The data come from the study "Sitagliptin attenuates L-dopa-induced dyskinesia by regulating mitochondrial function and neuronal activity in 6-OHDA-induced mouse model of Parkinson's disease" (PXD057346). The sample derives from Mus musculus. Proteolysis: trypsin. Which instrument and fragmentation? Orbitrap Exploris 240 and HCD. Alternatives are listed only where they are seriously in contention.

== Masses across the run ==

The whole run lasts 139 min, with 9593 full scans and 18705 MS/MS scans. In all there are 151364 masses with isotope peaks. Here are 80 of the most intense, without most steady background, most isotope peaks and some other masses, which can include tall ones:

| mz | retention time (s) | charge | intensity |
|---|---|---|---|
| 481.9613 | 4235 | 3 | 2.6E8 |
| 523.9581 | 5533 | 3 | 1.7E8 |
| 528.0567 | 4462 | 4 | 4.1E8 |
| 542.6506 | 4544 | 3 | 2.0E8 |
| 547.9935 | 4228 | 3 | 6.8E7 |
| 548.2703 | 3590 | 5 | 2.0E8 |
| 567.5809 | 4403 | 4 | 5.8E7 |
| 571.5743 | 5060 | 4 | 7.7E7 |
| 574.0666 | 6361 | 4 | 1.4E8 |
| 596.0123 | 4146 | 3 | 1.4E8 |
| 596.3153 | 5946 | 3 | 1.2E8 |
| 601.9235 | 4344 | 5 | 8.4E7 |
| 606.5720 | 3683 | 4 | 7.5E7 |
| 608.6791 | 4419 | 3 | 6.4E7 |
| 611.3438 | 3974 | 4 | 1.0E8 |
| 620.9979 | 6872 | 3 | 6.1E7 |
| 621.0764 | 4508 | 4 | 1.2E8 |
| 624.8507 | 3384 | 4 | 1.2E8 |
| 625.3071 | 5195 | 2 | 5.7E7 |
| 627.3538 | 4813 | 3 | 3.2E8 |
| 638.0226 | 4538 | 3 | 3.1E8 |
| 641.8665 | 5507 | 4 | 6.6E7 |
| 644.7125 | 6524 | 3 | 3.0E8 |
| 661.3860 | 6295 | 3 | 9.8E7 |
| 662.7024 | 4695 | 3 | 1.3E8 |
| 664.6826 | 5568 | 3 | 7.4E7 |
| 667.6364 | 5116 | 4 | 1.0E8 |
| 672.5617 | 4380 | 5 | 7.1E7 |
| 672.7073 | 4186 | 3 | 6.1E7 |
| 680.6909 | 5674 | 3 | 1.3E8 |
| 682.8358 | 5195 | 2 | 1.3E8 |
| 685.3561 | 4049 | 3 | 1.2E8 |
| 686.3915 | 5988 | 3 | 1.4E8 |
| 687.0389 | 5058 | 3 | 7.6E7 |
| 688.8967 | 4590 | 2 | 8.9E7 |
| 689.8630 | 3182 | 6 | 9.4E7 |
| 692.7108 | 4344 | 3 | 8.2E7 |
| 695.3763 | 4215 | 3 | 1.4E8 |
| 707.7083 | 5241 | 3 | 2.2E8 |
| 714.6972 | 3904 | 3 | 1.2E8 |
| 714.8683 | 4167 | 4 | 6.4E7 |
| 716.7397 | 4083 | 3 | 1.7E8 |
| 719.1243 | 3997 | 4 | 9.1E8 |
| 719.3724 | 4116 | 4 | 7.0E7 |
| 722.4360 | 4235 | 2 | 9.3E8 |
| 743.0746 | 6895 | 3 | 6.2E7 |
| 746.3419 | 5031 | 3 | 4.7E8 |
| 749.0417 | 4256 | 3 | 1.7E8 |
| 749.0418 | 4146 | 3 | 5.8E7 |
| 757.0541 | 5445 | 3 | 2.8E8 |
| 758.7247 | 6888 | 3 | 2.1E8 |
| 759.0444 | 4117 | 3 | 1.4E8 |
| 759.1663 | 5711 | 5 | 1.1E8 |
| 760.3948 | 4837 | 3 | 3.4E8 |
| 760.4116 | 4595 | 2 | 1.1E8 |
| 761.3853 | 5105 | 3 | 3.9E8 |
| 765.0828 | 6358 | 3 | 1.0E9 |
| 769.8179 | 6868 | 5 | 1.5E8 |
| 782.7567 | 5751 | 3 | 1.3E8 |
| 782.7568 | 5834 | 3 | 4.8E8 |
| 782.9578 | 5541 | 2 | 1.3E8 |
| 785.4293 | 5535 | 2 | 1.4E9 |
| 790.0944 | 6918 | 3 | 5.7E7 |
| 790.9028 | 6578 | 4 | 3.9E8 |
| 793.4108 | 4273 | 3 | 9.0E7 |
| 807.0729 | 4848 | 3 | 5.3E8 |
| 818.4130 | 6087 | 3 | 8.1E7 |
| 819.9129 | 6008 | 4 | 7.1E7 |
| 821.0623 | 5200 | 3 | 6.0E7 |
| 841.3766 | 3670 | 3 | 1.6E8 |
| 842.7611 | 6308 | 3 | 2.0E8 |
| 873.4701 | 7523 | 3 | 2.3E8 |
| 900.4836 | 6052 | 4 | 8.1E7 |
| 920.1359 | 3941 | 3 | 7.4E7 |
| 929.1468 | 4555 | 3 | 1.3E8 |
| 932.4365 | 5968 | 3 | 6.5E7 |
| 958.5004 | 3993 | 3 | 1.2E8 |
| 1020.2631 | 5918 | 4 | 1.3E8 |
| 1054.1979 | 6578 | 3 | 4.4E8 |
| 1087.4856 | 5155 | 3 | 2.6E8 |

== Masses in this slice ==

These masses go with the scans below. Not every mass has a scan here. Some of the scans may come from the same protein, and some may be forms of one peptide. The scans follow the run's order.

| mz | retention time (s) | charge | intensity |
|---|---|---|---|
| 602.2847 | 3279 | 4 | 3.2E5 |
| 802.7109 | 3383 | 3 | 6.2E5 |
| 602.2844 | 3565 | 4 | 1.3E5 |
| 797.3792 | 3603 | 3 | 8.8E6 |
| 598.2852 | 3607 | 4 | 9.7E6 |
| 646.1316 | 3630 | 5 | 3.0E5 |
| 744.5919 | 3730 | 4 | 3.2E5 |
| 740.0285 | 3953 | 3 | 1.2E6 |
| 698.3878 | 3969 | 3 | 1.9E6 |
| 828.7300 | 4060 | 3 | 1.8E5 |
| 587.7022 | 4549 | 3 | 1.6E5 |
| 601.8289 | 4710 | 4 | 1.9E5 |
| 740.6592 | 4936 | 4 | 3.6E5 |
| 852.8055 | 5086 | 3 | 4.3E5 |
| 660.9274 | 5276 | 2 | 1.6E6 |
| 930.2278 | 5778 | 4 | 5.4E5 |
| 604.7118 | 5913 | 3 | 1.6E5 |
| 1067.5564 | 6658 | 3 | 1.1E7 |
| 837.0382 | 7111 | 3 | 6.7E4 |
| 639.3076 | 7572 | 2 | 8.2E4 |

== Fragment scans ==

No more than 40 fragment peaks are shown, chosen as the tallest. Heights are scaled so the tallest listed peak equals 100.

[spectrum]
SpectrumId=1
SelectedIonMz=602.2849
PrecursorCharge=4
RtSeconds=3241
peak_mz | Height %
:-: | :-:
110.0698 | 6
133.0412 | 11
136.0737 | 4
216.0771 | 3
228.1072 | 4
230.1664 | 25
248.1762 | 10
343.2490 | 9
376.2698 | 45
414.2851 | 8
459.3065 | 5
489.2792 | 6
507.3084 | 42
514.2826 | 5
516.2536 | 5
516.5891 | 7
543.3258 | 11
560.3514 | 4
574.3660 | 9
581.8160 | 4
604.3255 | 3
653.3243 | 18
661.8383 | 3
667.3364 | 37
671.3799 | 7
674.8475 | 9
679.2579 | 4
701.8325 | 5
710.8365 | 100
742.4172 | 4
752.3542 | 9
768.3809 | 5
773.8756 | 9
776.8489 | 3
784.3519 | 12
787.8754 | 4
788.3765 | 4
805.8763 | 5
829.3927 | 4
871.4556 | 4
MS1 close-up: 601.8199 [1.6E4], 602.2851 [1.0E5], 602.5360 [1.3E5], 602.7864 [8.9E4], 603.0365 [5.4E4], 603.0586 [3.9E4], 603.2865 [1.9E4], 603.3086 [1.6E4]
Call: (+229.16)-LAEQAERYDDM(+15.99)ATC(+57.02)MK(+229.16)
Chance of being right: 99%
Next best: n/a
From: 14-3-3 protein theta (Ywhaq, P68254)
Assigned peaks: 710.8365 (b10++) | 376.2698 (y1) | 507.3084 (y2) | 667.3364 (y3) | 230.1664 (cleaved tag) | 653.3243 (b9++) | 784.3519 (b11++) | 543.3258 (b3) | 133.0412 (imm. C(cam)) | 343.2490 (b1) | 414.2851 (b2) | 671.3799 (b4) | 514.2826 (b7++) | 768.3809 (y4) | 701.8325 (b10-H2O++) | 136.0737 (imm. Y) | 871.4556 (b6) | 742.4172 (b5)

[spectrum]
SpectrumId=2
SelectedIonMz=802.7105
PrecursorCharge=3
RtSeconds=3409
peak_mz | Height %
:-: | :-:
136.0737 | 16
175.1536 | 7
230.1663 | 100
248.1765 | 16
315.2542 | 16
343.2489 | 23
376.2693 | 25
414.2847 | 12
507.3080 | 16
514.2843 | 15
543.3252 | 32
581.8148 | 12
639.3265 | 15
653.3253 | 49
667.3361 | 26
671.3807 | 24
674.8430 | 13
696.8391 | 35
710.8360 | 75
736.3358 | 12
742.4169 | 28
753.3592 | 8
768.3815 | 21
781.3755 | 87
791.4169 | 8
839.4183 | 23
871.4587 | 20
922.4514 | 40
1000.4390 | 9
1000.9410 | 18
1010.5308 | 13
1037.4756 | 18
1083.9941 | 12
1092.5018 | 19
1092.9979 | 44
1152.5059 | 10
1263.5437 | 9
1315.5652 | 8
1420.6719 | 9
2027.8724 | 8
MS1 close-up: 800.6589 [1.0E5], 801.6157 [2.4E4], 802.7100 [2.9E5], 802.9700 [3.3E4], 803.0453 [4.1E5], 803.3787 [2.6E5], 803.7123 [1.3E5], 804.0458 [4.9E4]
Same neutral mass as scan 1, in a different charge state, but 3 min later. Shared peaks include scan 1's b6, b7++, b9++, b10++, y1, y2, y3 and y4.
Call: (+229.16)-LAEQAERYDDM(+15.99)ATC(+57.02)MK(+229.16)
Chance of being right: 99%
Next best: n/a
From: 14-3-3 protein theta (Ywhaq, P68254)
Assigned peaks: 230.1663 (cleaved tag) | 781.3755 (precursor-CH4SO+++) | 710.8360 (b10++) | 653.3253 (b9++) | 922.4514 (y6-CH4SO) | 543.3252 (b3) | 742.4169 (b5) | 667.3361 (y3) | 376.2693 (y1) | 671.3807 (b4) | 839.4183 (y5) | 343.2489 (b1) | 768.3815 (y4) | 871.4587 (b6) | 1037.4756 (y7-CH4SO) | 136.0737 (imm. Y) | 315.2542 (a1) | 507.3080 (y2) | 514.2843 (b7++) | 1010.5308 (b7-NH3) | 414.2847 (b2) | 1152.5059 (y8-CH4SO) | 1420.6719 (b10) | 1315.5652 (y9-CH4SO)

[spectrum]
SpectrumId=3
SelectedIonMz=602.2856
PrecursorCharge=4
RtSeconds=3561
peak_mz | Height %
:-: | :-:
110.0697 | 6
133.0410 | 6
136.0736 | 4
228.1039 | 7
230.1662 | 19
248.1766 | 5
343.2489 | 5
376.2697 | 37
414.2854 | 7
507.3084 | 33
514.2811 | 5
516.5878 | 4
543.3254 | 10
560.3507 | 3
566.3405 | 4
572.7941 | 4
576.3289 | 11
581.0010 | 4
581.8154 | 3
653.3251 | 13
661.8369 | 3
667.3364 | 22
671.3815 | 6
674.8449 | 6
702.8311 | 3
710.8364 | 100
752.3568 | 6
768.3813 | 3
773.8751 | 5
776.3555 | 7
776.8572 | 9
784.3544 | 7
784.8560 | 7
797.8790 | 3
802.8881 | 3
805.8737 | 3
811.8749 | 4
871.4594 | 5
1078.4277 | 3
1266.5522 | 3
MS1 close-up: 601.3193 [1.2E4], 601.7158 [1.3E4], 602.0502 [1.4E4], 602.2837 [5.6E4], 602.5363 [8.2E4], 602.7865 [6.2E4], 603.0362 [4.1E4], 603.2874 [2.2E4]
Same precursor as scan 1, but 5 min later. Shared peaks include scan 1's b7++, b9++, b10++, b11++, y1, y2, y3 and y4.
Call: (+229.16)-LAEQAERYDDM(+15.99)ATC(+57.02)MK(+229.16)
Chance of being right: 99%
Next best: n/a
From: 14-3-3 protein theta (Ywhaq, P68254)
Assigned peaks: 710.8364 (b10++) | 376.2697 (y1) | 507.3084 (y2) | 667.3364 (y3) | 230.1662 (cleaved tag) | 653.3251 (b9++) | 543.3254 (b3) | 784.8560 (b11++ M+1) | 784.3544 (b11++) | 414.2854 (b2) | 133.0410 (imm. C(cam)) | 671.3815 (b4) | 514.2811 (b7++) | 343.2489 (b1) | 871.4594 (b6) | 136.0736 (imm. Y) | 768.3813 (y4)

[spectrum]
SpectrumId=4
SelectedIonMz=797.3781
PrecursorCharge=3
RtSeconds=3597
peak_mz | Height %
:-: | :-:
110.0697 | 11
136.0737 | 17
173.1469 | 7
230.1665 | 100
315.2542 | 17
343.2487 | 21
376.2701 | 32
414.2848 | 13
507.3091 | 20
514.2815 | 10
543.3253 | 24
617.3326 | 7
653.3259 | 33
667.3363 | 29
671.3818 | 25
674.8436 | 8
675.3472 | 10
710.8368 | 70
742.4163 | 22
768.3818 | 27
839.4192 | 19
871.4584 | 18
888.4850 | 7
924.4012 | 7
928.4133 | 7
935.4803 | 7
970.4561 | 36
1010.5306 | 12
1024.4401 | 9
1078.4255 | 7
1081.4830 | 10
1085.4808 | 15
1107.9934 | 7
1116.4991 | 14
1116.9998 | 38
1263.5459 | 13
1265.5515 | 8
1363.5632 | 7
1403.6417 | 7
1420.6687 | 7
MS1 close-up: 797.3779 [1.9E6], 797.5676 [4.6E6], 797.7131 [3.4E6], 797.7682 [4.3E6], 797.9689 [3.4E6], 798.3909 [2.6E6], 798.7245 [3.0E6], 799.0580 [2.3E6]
Against scan 2, the neutral mass is about 16.00 Da lighter. The peaks in common include that scan's b9++, b10, b10++, y1, y2, y3, y4 and y5.
Call: (+229.16)-LAEQAERYDDMATC(+57.02)MK(+229.16)
Chance of being right: 99%
Next best: n/a
From: 14-3-3 protein theta (Ywhaq, P68254)
Assigned peaks: 230.1665 (cleaved tag) | 710.8368 (b10++) | 970.4561 (y6) | 653.3259 (b9++) | 376.2701 (y1) | 667.3363 (y3) | 768.3818 (y4) | 671.3818 (b4) | 543.3253 (b3) | 742.4163 (b5) | 343.2487 (b1) | 507.3091 (y2) | 839.4192 (y5) | 871.4584 (b6) | 136.0737 (imm. Y) | 315.2542 (a1) | 1085.4808 (y7) | 414.2848 (b2) | 1010.5306 (b7-NH3) | 514.2815 (b7++) | 1024.4401 (y15++) | 1420.6687 (b10) | 1403.6417 (b10-NH3) | 1363.5632 (y9) | 924.4012 (y13++)

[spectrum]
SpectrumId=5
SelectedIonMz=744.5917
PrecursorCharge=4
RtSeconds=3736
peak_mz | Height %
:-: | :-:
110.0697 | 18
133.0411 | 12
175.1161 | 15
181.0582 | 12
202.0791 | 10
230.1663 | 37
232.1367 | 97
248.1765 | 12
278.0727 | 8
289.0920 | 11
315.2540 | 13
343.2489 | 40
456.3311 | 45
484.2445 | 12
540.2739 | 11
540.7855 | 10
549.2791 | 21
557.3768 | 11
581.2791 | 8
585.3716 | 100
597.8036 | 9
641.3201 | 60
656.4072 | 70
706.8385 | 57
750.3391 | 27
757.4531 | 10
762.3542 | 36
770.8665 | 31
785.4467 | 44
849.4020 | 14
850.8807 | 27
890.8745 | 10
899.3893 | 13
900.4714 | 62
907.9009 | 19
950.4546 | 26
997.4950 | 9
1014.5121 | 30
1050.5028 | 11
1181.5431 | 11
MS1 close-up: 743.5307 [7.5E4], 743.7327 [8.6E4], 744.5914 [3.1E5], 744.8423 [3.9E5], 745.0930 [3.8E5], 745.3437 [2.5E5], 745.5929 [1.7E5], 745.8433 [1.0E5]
Call: (+229.16)-LIEAEDNM(+15.99)NC(+57.02)QMSNITVTYRDGR
Chance of being right: 99%
Next best: n/a
From: Small nuclear ribonucleoprotein Sm D3 (Snrpd3, P62320)
Assigned peaks: 585.3716 (b3) | 232.1367 (y2) | 656.4072 (b4) | 900.4714 (b6) | 641.3201 (y11++) | 706.8385 (y12++) | 456.3311 (b2) | 785.4467 (b5) | 343.2489 (b1) | 230.1663 (cleaved tag) | 762.3542 (y13-NH3++) | 770.8665 (y13++) | 1014.5121 (b7) | 750.3391 (y6-NH3) | 850.8807 (y14++) | 950.4546 (y8-NH3) | 907.9009 (y15++) | 175.1161 (y1) | 849.4020 (y7-NH3) | 315.2540 (a1) | 899.3893 (y15-NH3++) | 133.0411 (imm. C(cam)) | 484.2445 (y8++) | 289.0920 (internal-C(+57.02)Q) | 557.3768 (a3) | 202.0791 (internal-SN) | 540.7855 (y9++) | 757.4531 (a5) | 997.4950 (b7-NH3) | 597.8036 (y10++)

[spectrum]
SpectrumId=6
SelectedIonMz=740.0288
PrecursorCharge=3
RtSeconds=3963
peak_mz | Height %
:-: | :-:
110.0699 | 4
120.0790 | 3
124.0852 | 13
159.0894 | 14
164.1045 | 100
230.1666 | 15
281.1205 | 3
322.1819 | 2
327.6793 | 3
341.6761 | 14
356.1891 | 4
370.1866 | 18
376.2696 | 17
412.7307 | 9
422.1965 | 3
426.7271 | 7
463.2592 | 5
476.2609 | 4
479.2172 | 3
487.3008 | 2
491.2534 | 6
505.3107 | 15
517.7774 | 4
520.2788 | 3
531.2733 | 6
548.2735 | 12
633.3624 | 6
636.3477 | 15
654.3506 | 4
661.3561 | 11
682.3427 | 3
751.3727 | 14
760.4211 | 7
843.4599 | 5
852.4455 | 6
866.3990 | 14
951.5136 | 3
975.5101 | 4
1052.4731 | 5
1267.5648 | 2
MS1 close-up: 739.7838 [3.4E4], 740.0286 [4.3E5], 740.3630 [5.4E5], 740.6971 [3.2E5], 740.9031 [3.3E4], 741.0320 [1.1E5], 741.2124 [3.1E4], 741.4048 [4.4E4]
Call: (+229.16)-HWEIGEGGDSALTMEK(+229.16)
Chance of being right: 70%
Next best: something unlisted 30%
From: Pleckstrin homology domain-containing family G member 6 (Plekhg6, Q8R0J1), if the peptide is right
Assigned peaks: 376.2696 (y1) | 636.3477 (y3) | 230.1666 (cleaved tag) | 505.3107 (y2) | 159.0894 (imm. W) | 341.6761 (b3++) | 548.2735 (b8++) | 426.7271 (b5++) | 852.4455 (b5) | 491.2534 (b6++) | 110.0699 (imm. H) | 654.3506 (a3) | 682.3427 (b3) | 487.3008 (y2-H2O)

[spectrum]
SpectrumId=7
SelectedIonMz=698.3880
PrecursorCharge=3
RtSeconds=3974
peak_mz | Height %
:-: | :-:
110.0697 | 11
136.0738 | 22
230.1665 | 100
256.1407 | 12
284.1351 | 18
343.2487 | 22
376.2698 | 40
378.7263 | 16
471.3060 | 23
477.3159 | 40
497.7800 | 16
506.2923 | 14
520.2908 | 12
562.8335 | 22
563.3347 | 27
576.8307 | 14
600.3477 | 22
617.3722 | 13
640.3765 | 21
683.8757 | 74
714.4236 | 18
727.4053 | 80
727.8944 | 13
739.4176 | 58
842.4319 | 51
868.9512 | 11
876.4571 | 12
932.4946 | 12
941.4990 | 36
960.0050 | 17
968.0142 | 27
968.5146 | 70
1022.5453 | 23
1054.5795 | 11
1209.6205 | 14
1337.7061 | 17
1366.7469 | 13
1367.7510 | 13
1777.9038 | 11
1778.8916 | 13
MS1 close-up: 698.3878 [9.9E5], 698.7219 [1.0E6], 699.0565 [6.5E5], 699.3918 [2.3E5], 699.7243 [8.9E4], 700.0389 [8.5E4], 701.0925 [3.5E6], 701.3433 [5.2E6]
Call: (+229.16)-LQERPWLVDSYTK(+229.16)
Chance of being right: 99%
Next best: n/a
From: 4'-phosphopantetheine phosphatase (Pank4, Q80YV4)
Assigned peaks: 230.1665 (cleaved tag) | 727.4053 (y4) | 683.8757 (b9++) | 739.4176 (b4-NH3) | 842.4319 (y5) | 376.2698 (y1) | 477.3159 (y2) | 941.4990 (y6) | 1022.5453 (b6-NH3) | 471.3060 (b2) | 600.3477 (b3) | 343.2487 (b1) | 136.0738 (imm. Y) | 640.3765 (y3) | 284.1351 (internal-PW) | 1337.7061 (y9) | 378.7263 (b4++) | 576.8307 (b7++) | 1367.7510 (b9 M+1) | 1366.7469 (b9) | 520.2908 (b6++) | 256.1407 (internal-PW-CO) | 1054.5795 (y7)

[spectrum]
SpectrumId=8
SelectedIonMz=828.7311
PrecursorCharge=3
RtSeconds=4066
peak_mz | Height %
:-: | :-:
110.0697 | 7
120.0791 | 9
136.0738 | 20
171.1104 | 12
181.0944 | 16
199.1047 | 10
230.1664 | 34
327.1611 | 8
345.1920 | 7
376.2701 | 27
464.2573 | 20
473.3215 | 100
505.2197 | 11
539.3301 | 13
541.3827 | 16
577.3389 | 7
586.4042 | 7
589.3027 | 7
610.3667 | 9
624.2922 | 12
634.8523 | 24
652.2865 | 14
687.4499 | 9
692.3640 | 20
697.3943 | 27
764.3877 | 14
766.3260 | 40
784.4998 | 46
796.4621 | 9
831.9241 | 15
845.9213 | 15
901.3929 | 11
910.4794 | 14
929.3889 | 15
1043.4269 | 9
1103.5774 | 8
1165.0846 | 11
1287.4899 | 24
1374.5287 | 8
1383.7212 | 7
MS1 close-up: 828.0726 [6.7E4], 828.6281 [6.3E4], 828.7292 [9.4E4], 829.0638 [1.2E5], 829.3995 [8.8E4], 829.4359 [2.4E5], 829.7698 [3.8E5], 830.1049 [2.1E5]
Call: (+229.16)-DC(+57.02)FNYNEDSPTQPTLPK(+229.16)
Chance of being right: 99%
Next best: n/a
From: A-kinase anchor protein 6 (Akap6, Q2VEB4)
Assigned peaks: 473.3215 (y2) | 784.4998 (y5) | 766.3260 (b4) | 230.1664 (cleaved tag) | 376.2701 (y1) | 1287.4899 (b8) | 136.0738 (imm. Y) | 181.0944 (internal-PT-H2O) | 929.3889 (b5) | 652.2865 (b3) | 171.1104 (internal-PT-CO) | 624.2922 (a3) | 901.3929 (a5) | 505.2197 (b2) | 199.1047 (internal-PT) | 120.0791 (imm. F) | 1043.4269 (b6) | 687.4499 (y4) | 327.1611 (internal-PTQ) | 1374.5287 (b9) | 586.4042 (y3) | 345.1920 (b1)
Probable co-eluting peptide: (+229.16)-GIAGRQDILDDSGYVSAYK(+229.16) [z=3] - 539.3301 (y2) | 610.3667 (y3) | 697.3943 (y4) | 796.4621 (y5) | 1103.5774 (y8) | 1383.7212 (b11)

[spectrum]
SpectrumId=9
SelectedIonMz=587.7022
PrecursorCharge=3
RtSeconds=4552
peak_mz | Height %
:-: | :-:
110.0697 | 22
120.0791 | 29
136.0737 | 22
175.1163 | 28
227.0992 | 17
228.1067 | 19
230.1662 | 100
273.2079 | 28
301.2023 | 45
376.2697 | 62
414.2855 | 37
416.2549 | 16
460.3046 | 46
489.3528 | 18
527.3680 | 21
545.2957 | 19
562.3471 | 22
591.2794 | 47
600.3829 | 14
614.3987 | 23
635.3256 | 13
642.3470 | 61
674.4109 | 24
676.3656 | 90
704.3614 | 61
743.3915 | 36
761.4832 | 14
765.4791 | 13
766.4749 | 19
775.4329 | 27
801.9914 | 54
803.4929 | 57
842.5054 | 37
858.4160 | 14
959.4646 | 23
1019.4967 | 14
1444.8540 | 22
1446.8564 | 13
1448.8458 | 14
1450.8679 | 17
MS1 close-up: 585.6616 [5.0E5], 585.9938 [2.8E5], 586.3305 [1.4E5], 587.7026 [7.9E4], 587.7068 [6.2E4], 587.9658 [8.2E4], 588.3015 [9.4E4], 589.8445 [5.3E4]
Call: (+229.16)-AILSLDK(+229.16)WK(+229.16)
Chance of being right: 99%
Next best: n/a
From: Solute carrier family 23 member 2 (Slc23a2, Q9EPR4)
Assigned peaks: 230.1662 (cleaved tag) | 376.2697 (y1) | 460.3046 (y3++) | 301.2023 (b1) | 842.5054 (b6) | 414.2855 (b2) | 273.2079 (a1) | 674.4109 (y7++) | 614.3987 (b4) | 562.3471 (y2) | 527.3680 (b3) | 600.3829 (b7++)

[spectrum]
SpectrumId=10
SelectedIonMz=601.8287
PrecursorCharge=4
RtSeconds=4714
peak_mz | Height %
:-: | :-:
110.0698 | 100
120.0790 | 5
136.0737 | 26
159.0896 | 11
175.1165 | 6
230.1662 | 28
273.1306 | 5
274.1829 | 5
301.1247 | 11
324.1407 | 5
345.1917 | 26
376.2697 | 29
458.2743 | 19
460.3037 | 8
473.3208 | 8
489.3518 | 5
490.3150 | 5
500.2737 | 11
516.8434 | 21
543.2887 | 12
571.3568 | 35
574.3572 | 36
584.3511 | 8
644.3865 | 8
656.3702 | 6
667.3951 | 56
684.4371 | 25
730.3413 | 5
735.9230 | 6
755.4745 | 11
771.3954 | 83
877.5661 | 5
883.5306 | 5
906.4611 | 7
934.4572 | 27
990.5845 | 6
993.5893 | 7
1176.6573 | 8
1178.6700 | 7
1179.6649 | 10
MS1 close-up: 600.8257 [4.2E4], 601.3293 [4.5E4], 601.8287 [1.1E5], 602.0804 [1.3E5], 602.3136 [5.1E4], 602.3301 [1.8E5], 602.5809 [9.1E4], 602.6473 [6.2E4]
Call: (+229.16)-DPTLDYHWDLWK(+229.16)K(+229.16)
Chance of being right: 99%
Next best: n/a
From: Cathepsin S (Ctss, O70370)
Assigned peaks: 110.0698 (imm. H) | 771.3954 (b5) | 667.3951 (y6++) | 574.3572 (y5++) | 376.2697 (y1) | 230.1662 (cleaved tag) | 934.4572 (b6) | 345.1917 (b1) | 136.0737 (imm. Y) | 516.8434 (y4++) | 543.2887 (b3) | 159.0896 (imm. W) | 301.1247 (internal-YH) | 460.3037 (y3++) | 906.4611 (a6) | 735.9230 (y7++) | 656.3702 (b4) | 324.1407 (internal-HW) | 273.1306 (internal-YH-CO)

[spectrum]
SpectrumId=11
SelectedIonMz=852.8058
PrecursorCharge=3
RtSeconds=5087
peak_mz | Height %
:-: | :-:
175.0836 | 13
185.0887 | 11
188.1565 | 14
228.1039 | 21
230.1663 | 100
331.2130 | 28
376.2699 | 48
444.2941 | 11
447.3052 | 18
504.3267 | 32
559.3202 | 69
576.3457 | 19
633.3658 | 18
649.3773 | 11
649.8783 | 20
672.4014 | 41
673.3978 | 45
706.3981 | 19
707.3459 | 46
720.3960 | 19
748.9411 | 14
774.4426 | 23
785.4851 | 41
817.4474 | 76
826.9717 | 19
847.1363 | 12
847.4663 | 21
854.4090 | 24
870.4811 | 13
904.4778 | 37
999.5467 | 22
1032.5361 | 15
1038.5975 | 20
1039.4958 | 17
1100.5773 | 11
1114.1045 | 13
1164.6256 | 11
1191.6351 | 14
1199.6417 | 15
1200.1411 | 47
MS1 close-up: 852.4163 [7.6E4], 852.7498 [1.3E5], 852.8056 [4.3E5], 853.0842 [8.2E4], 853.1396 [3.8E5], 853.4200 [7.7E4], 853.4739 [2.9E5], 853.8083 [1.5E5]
Call: (+229.16)-TLDLLNRLENIQSPSEQK(+229.16)
Chance of being right: 99%
Next best: n/a
From: A-kinase anchor protein 6 (Akap6, Q2VEB4)
Assigned peaks: 230.1663 (cleaved tag) | 817.4474 (y5) | 559.3202 (b3) | 376.2699 (y1) | 785.4851 (b5) | 672.4014 (b4) | 904.4778 (y6) | 504.3267 (y2) | 331.2130 (b1) | 999.5467 (y15++) | 847.4663 (precursor-NH3+++ M+1) | 1038.5975 (b7-NH3) | 576.3457 (b8-NH3++) | 706.3981 (b10++) | 826.9717 (b12++) | 720.3960 (y4) | 633.3658 (y3) | 1032.5361 (y7) | 870.4811 (b13++) | 847.1363 (precursor-NH3+++) | 649.3773 (b9++) | 444.2941 (b2) | 185.0887 (internal-SP)

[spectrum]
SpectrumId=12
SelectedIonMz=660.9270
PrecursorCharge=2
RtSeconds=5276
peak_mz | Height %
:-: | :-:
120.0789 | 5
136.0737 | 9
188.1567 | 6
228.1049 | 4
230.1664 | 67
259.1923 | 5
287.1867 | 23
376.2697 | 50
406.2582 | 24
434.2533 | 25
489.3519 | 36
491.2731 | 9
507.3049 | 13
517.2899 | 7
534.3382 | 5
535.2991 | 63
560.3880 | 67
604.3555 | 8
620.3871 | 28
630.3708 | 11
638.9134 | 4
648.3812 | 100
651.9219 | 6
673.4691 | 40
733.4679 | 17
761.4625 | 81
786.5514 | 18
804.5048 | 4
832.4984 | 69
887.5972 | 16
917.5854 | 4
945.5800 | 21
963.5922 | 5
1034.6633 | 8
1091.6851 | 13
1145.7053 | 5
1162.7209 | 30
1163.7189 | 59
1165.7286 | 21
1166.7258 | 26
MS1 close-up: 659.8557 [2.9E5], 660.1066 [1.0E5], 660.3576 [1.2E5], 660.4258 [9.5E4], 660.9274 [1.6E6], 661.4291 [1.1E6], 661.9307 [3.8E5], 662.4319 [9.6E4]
Call: (+229.16)-GFTLIALK(+229.16)
Chance of being right: 99%
Next best: n/a
From: Spondin-1 (Spon1, Q8VCC9)
Assigned peaks: 648.3812 (b4) | 761.4625 (b5) | 832.4984 (b6) | 230.1664 (cleaved tag) | 560.3880 (y3) | 535.2991 (b3) | 376.2697 (y1) | 673.4691 (y4) | 489.3519 (y2) | 620.3871 (a4) | 434.2533 (b2) | 406.2582 (a2) | 287.1867 (b1) | 945.5800 (b7) | 786.5514 (y5) | 733.4679 (a5) | 887.5972 (y6) | 507.3049 (a3) | 630.3708 (b4-H2O) | 1034.6633 (y7) | 517.2899 (b3-H2O) | 651.9219 (precursor-H2O++) | 120.0789 (imm. F) | 259.1923 (a1) | 917.5854 (a7) | 804.5048 (a6)

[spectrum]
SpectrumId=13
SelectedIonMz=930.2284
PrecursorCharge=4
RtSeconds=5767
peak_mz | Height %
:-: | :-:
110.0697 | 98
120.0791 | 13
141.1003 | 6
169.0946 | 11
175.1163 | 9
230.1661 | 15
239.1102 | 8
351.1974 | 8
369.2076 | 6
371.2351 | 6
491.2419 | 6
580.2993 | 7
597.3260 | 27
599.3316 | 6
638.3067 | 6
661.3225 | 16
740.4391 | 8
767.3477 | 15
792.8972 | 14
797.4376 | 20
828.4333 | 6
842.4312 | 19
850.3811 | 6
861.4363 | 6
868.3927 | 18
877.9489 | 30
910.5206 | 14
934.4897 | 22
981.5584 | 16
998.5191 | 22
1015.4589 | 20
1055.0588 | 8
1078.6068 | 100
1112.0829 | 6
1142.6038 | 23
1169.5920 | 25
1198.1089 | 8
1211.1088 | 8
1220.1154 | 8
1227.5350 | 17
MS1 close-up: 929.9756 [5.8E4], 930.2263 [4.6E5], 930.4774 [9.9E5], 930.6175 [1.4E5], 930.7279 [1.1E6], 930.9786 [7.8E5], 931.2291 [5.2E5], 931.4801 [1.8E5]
Call: (+229.16)-TC(+57.02)FETFPDK(+229.16)VAIQLNDTHPALSIPELM(+15.99)R
Chance of being right: 99%
Next best: n/a
From: Glycogen phosphorylase, brain form (Pygb, Q8CI94)
Assigned peaks: 1078.6068 (y10-CH4SO) | 110.0697 (imm. H) | 877.9489 (b11++) | 597.3260 (y5-CH4SO) | 1169.5920 (b16++) | 1142.6038 (y10) | 934.4897 (b12++) | 998.5191 (b13++) | 797.4376 (y7-CH4SO) | 1015.4589 (b6) | 842.4312 (b10++) | 868.3927 (b5) | 1227.5350 (b8) | 661.3225 (y5) | 981.5584 (y9-CH4SO) | 230.1661 (cleaved tag) | 767.3477 (b4) | 792.8972 (b9++) | 910.5206 (y8-CH4SO) | 120.0791 (imm. F) | 169.0946 (internal-PA) | 175.1163 (y1) | 1220.1154 (b17++) | 239.1102 (internal-TH) | 1211.1088 (b17-H2O++) | 740.4391 (internal-PDK(+229.16)VA) | 1055.0588 (b14++) | 369.2076 (internal-PALS) | 861.4363 (y7) | 850.3811 (b5-H2O) | 491.2419 (b2) | 371.2351 (y3-CH4SO) | 141.1003 (internal-PA-CO) | 1112.0829 (b15++) | 638.3067 (b3)

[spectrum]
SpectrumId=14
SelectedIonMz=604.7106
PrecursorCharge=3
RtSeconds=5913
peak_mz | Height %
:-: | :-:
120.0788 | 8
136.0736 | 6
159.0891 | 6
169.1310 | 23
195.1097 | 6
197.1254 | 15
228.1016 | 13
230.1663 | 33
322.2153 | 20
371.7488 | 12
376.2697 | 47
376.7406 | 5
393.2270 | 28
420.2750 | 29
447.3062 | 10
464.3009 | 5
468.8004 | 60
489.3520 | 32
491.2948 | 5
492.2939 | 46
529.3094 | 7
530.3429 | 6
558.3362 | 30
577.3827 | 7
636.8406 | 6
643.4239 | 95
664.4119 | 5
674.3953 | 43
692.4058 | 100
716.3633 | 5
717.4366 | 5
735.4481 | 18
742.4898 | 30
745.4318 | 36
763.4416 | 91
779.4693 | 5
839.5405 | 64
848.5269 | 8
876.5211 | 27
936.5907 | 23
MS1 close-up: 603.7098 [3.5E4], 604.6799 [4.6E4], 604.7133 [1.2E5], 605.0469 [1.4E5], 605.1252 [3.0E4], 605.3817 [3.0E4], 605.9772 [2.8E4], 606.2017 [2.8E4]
Call: (+229.16)-YVISAIPPVLT(-18.01)AK(+229.16)
Chance of being right: 90%
Next best: n/a
From: Amine oxidase [flavin-containing] A (Maoa, Q64133)
Assigned peaks: 692.4058 (b4) | 643.4239 (y4) | 763.4416 (b5) | 839.5405 (y6) | 468.8004 (y7++) | 376.2697 (y1) | 492.2939 (b2) | 674.3953 (b4-H2O) | 745.4318 (b5-H2O) | 230.1663 (cleaved tag) | 742.4898 (y5) | 420.2750 (y6++) | 393.2270 (b1) | 876.5211 (b6) | 169.1310 (internal-PV-CO) | 936.5907 (y7) | 322.2153 (y4++) | 735.4481 (a5) | 197.1254 (internal-PV) | 371.7488 (y5++) | 447.3062 (y2) | 848.5269 (a6) | 577.3827 (a3) | 136.0736 (imm. Y) | 195.1097 (internal-PP) | 530.3429 (y3) | 464.3009 (a2) | 664.4119 (a4)

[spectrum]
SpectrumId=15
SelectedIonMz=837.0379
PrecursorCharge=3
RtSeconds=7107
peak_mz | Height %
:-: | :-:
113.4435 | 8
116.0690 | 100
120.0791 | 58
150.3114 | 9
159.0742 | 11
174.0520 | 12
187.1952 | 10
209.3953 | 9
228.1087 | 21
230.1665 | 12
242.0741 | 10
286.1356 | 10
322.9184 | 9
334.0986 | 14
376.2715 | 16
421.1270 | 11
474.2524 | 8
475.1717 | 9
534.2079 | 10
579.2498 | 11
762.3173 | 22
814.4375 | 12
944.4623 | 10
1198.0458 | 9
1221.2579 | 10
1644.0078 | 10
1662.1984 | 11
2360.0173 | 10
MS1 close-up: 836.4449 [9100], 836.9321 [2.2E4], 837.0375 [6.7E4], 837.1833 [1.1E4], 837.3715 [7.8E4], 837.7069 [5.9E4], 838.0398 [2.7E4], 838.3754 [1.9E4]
Call: unassigned

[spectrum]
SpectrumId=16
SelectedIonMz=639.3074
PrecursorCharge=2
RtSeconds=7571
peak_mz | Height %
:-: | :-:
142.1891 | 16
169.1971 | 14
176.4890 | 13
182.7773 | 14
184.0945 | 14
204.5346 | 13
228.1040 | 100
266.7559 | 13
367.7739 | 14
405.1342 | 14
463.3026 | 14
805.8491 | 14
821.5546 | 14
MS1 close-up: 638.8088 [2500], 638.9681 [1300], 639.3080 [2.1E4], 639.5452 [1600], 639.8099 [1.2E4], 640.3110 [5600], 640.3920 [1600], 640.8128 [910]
Call: (+42.01)-MAPNTEESK(+229.16)
Chance of being right: 60%
Next best: something unlisted 40%
From: Uncharacterized protein (A230056P14Rik, Q3USL2), if the peptide is right
Assigned peaks: 463.3026 (y2)

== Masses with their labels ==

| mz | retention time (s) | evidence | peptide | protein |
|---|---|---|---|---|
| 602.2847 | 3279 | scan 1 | (+229.16)-LAEQAERYDDM(+15.99)ATC(+57.02)MK(+229.16) | Ywhaq |
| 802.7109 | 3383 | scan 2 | (+229.16)-LAEQAERYDDM(+15.99)ATC(+57.02)MK(+229.16) | Ywhaq |
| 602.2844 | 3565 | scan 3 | (+229.16)-LAEQAERYDDM(+15.99)ATC(+57.02)MK(+229.16) | Ywhaq |
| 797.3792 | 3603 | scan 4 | (+229.16)-LAEQAERYDDMATC(+57.02)MK(+229.16) | Ywhaq |
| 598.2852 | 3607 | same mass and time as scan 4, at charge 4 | (+229.16)-LAEQAERYDDMATC(+57.02)MK(+229.16) | Ywhaq |
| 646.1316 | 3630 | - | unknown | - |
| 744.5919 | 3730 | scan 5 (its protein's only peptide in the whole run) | (+229.16)-LIEAEDNM(+15.99)NC(+57.02)QMSNITVTYRDGR | Snrpd3 (rests on one peptide) |
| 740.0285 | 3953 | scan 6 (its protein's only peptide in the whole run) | (+229.16)-HWEIGEGGDSALTMEK(+229.16) (uncertain) | Plekhg6, if the peptide is right (rests on one peptide) |
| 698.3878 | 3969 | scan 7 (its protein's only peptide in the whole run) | (+229.16)-LQERPWLVDSYTK(+229.16) | Pank4 (rests on one peptide) |
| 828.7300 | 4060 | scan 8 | (+229.16)-DC(+57.02)FNYNEDSPTQPTLPK(+229.16) | Akap6 |
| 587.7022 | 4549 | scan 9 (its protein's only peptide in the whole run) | (+229.16)-AILSLDK(+229.16)WK(+229.16) | Slc23a2 (rests on one peptide) |
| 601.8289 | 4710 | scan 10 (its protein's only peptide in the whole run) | (+229.16)-DPTLDYHWDLWK(+229.16)K(+229.16) | Ctss (rests on one peptide) |
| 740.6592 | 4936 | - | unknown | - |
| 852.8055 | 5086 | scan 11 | (+229.16)-TLDLLNRLENIQSPSEQK(+229.16) | Akap6 |
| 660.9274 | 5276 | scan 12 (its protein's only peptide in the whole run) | (+229.16)-GFTLIALK(+229.16) | Spon1 (rests on one peptide) |
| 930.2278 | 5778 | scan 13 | (+229.16)-TC(+57.02)FETFPDK(+229.16)VAIQLNDTHPALSIPELM(+15.99)R | Pygb |
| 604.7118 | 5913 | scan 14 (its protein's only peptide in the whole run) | (+229.16)-YVISAIPPVLT(-18.01)AK(+229.16) | Maoa (rests on one peptide) |
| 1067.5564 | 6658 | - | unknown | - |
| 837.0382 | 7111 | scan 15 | unknown | - |
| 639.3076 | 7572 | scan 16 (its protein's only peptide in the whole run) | (+42.01)-MAPNTEESK(+229.16) (uncertain) | Uncharacterized protein (Q3USL2), if the peptide is right (rests on one peptide) |

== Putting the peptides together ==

- Scans 8 and 11: 2 peptides of A-kinase anchor protein 6 (Akap6, Q2VEB4). These scans cover residues 375-391 and 1629-1646 of its 2308 residues.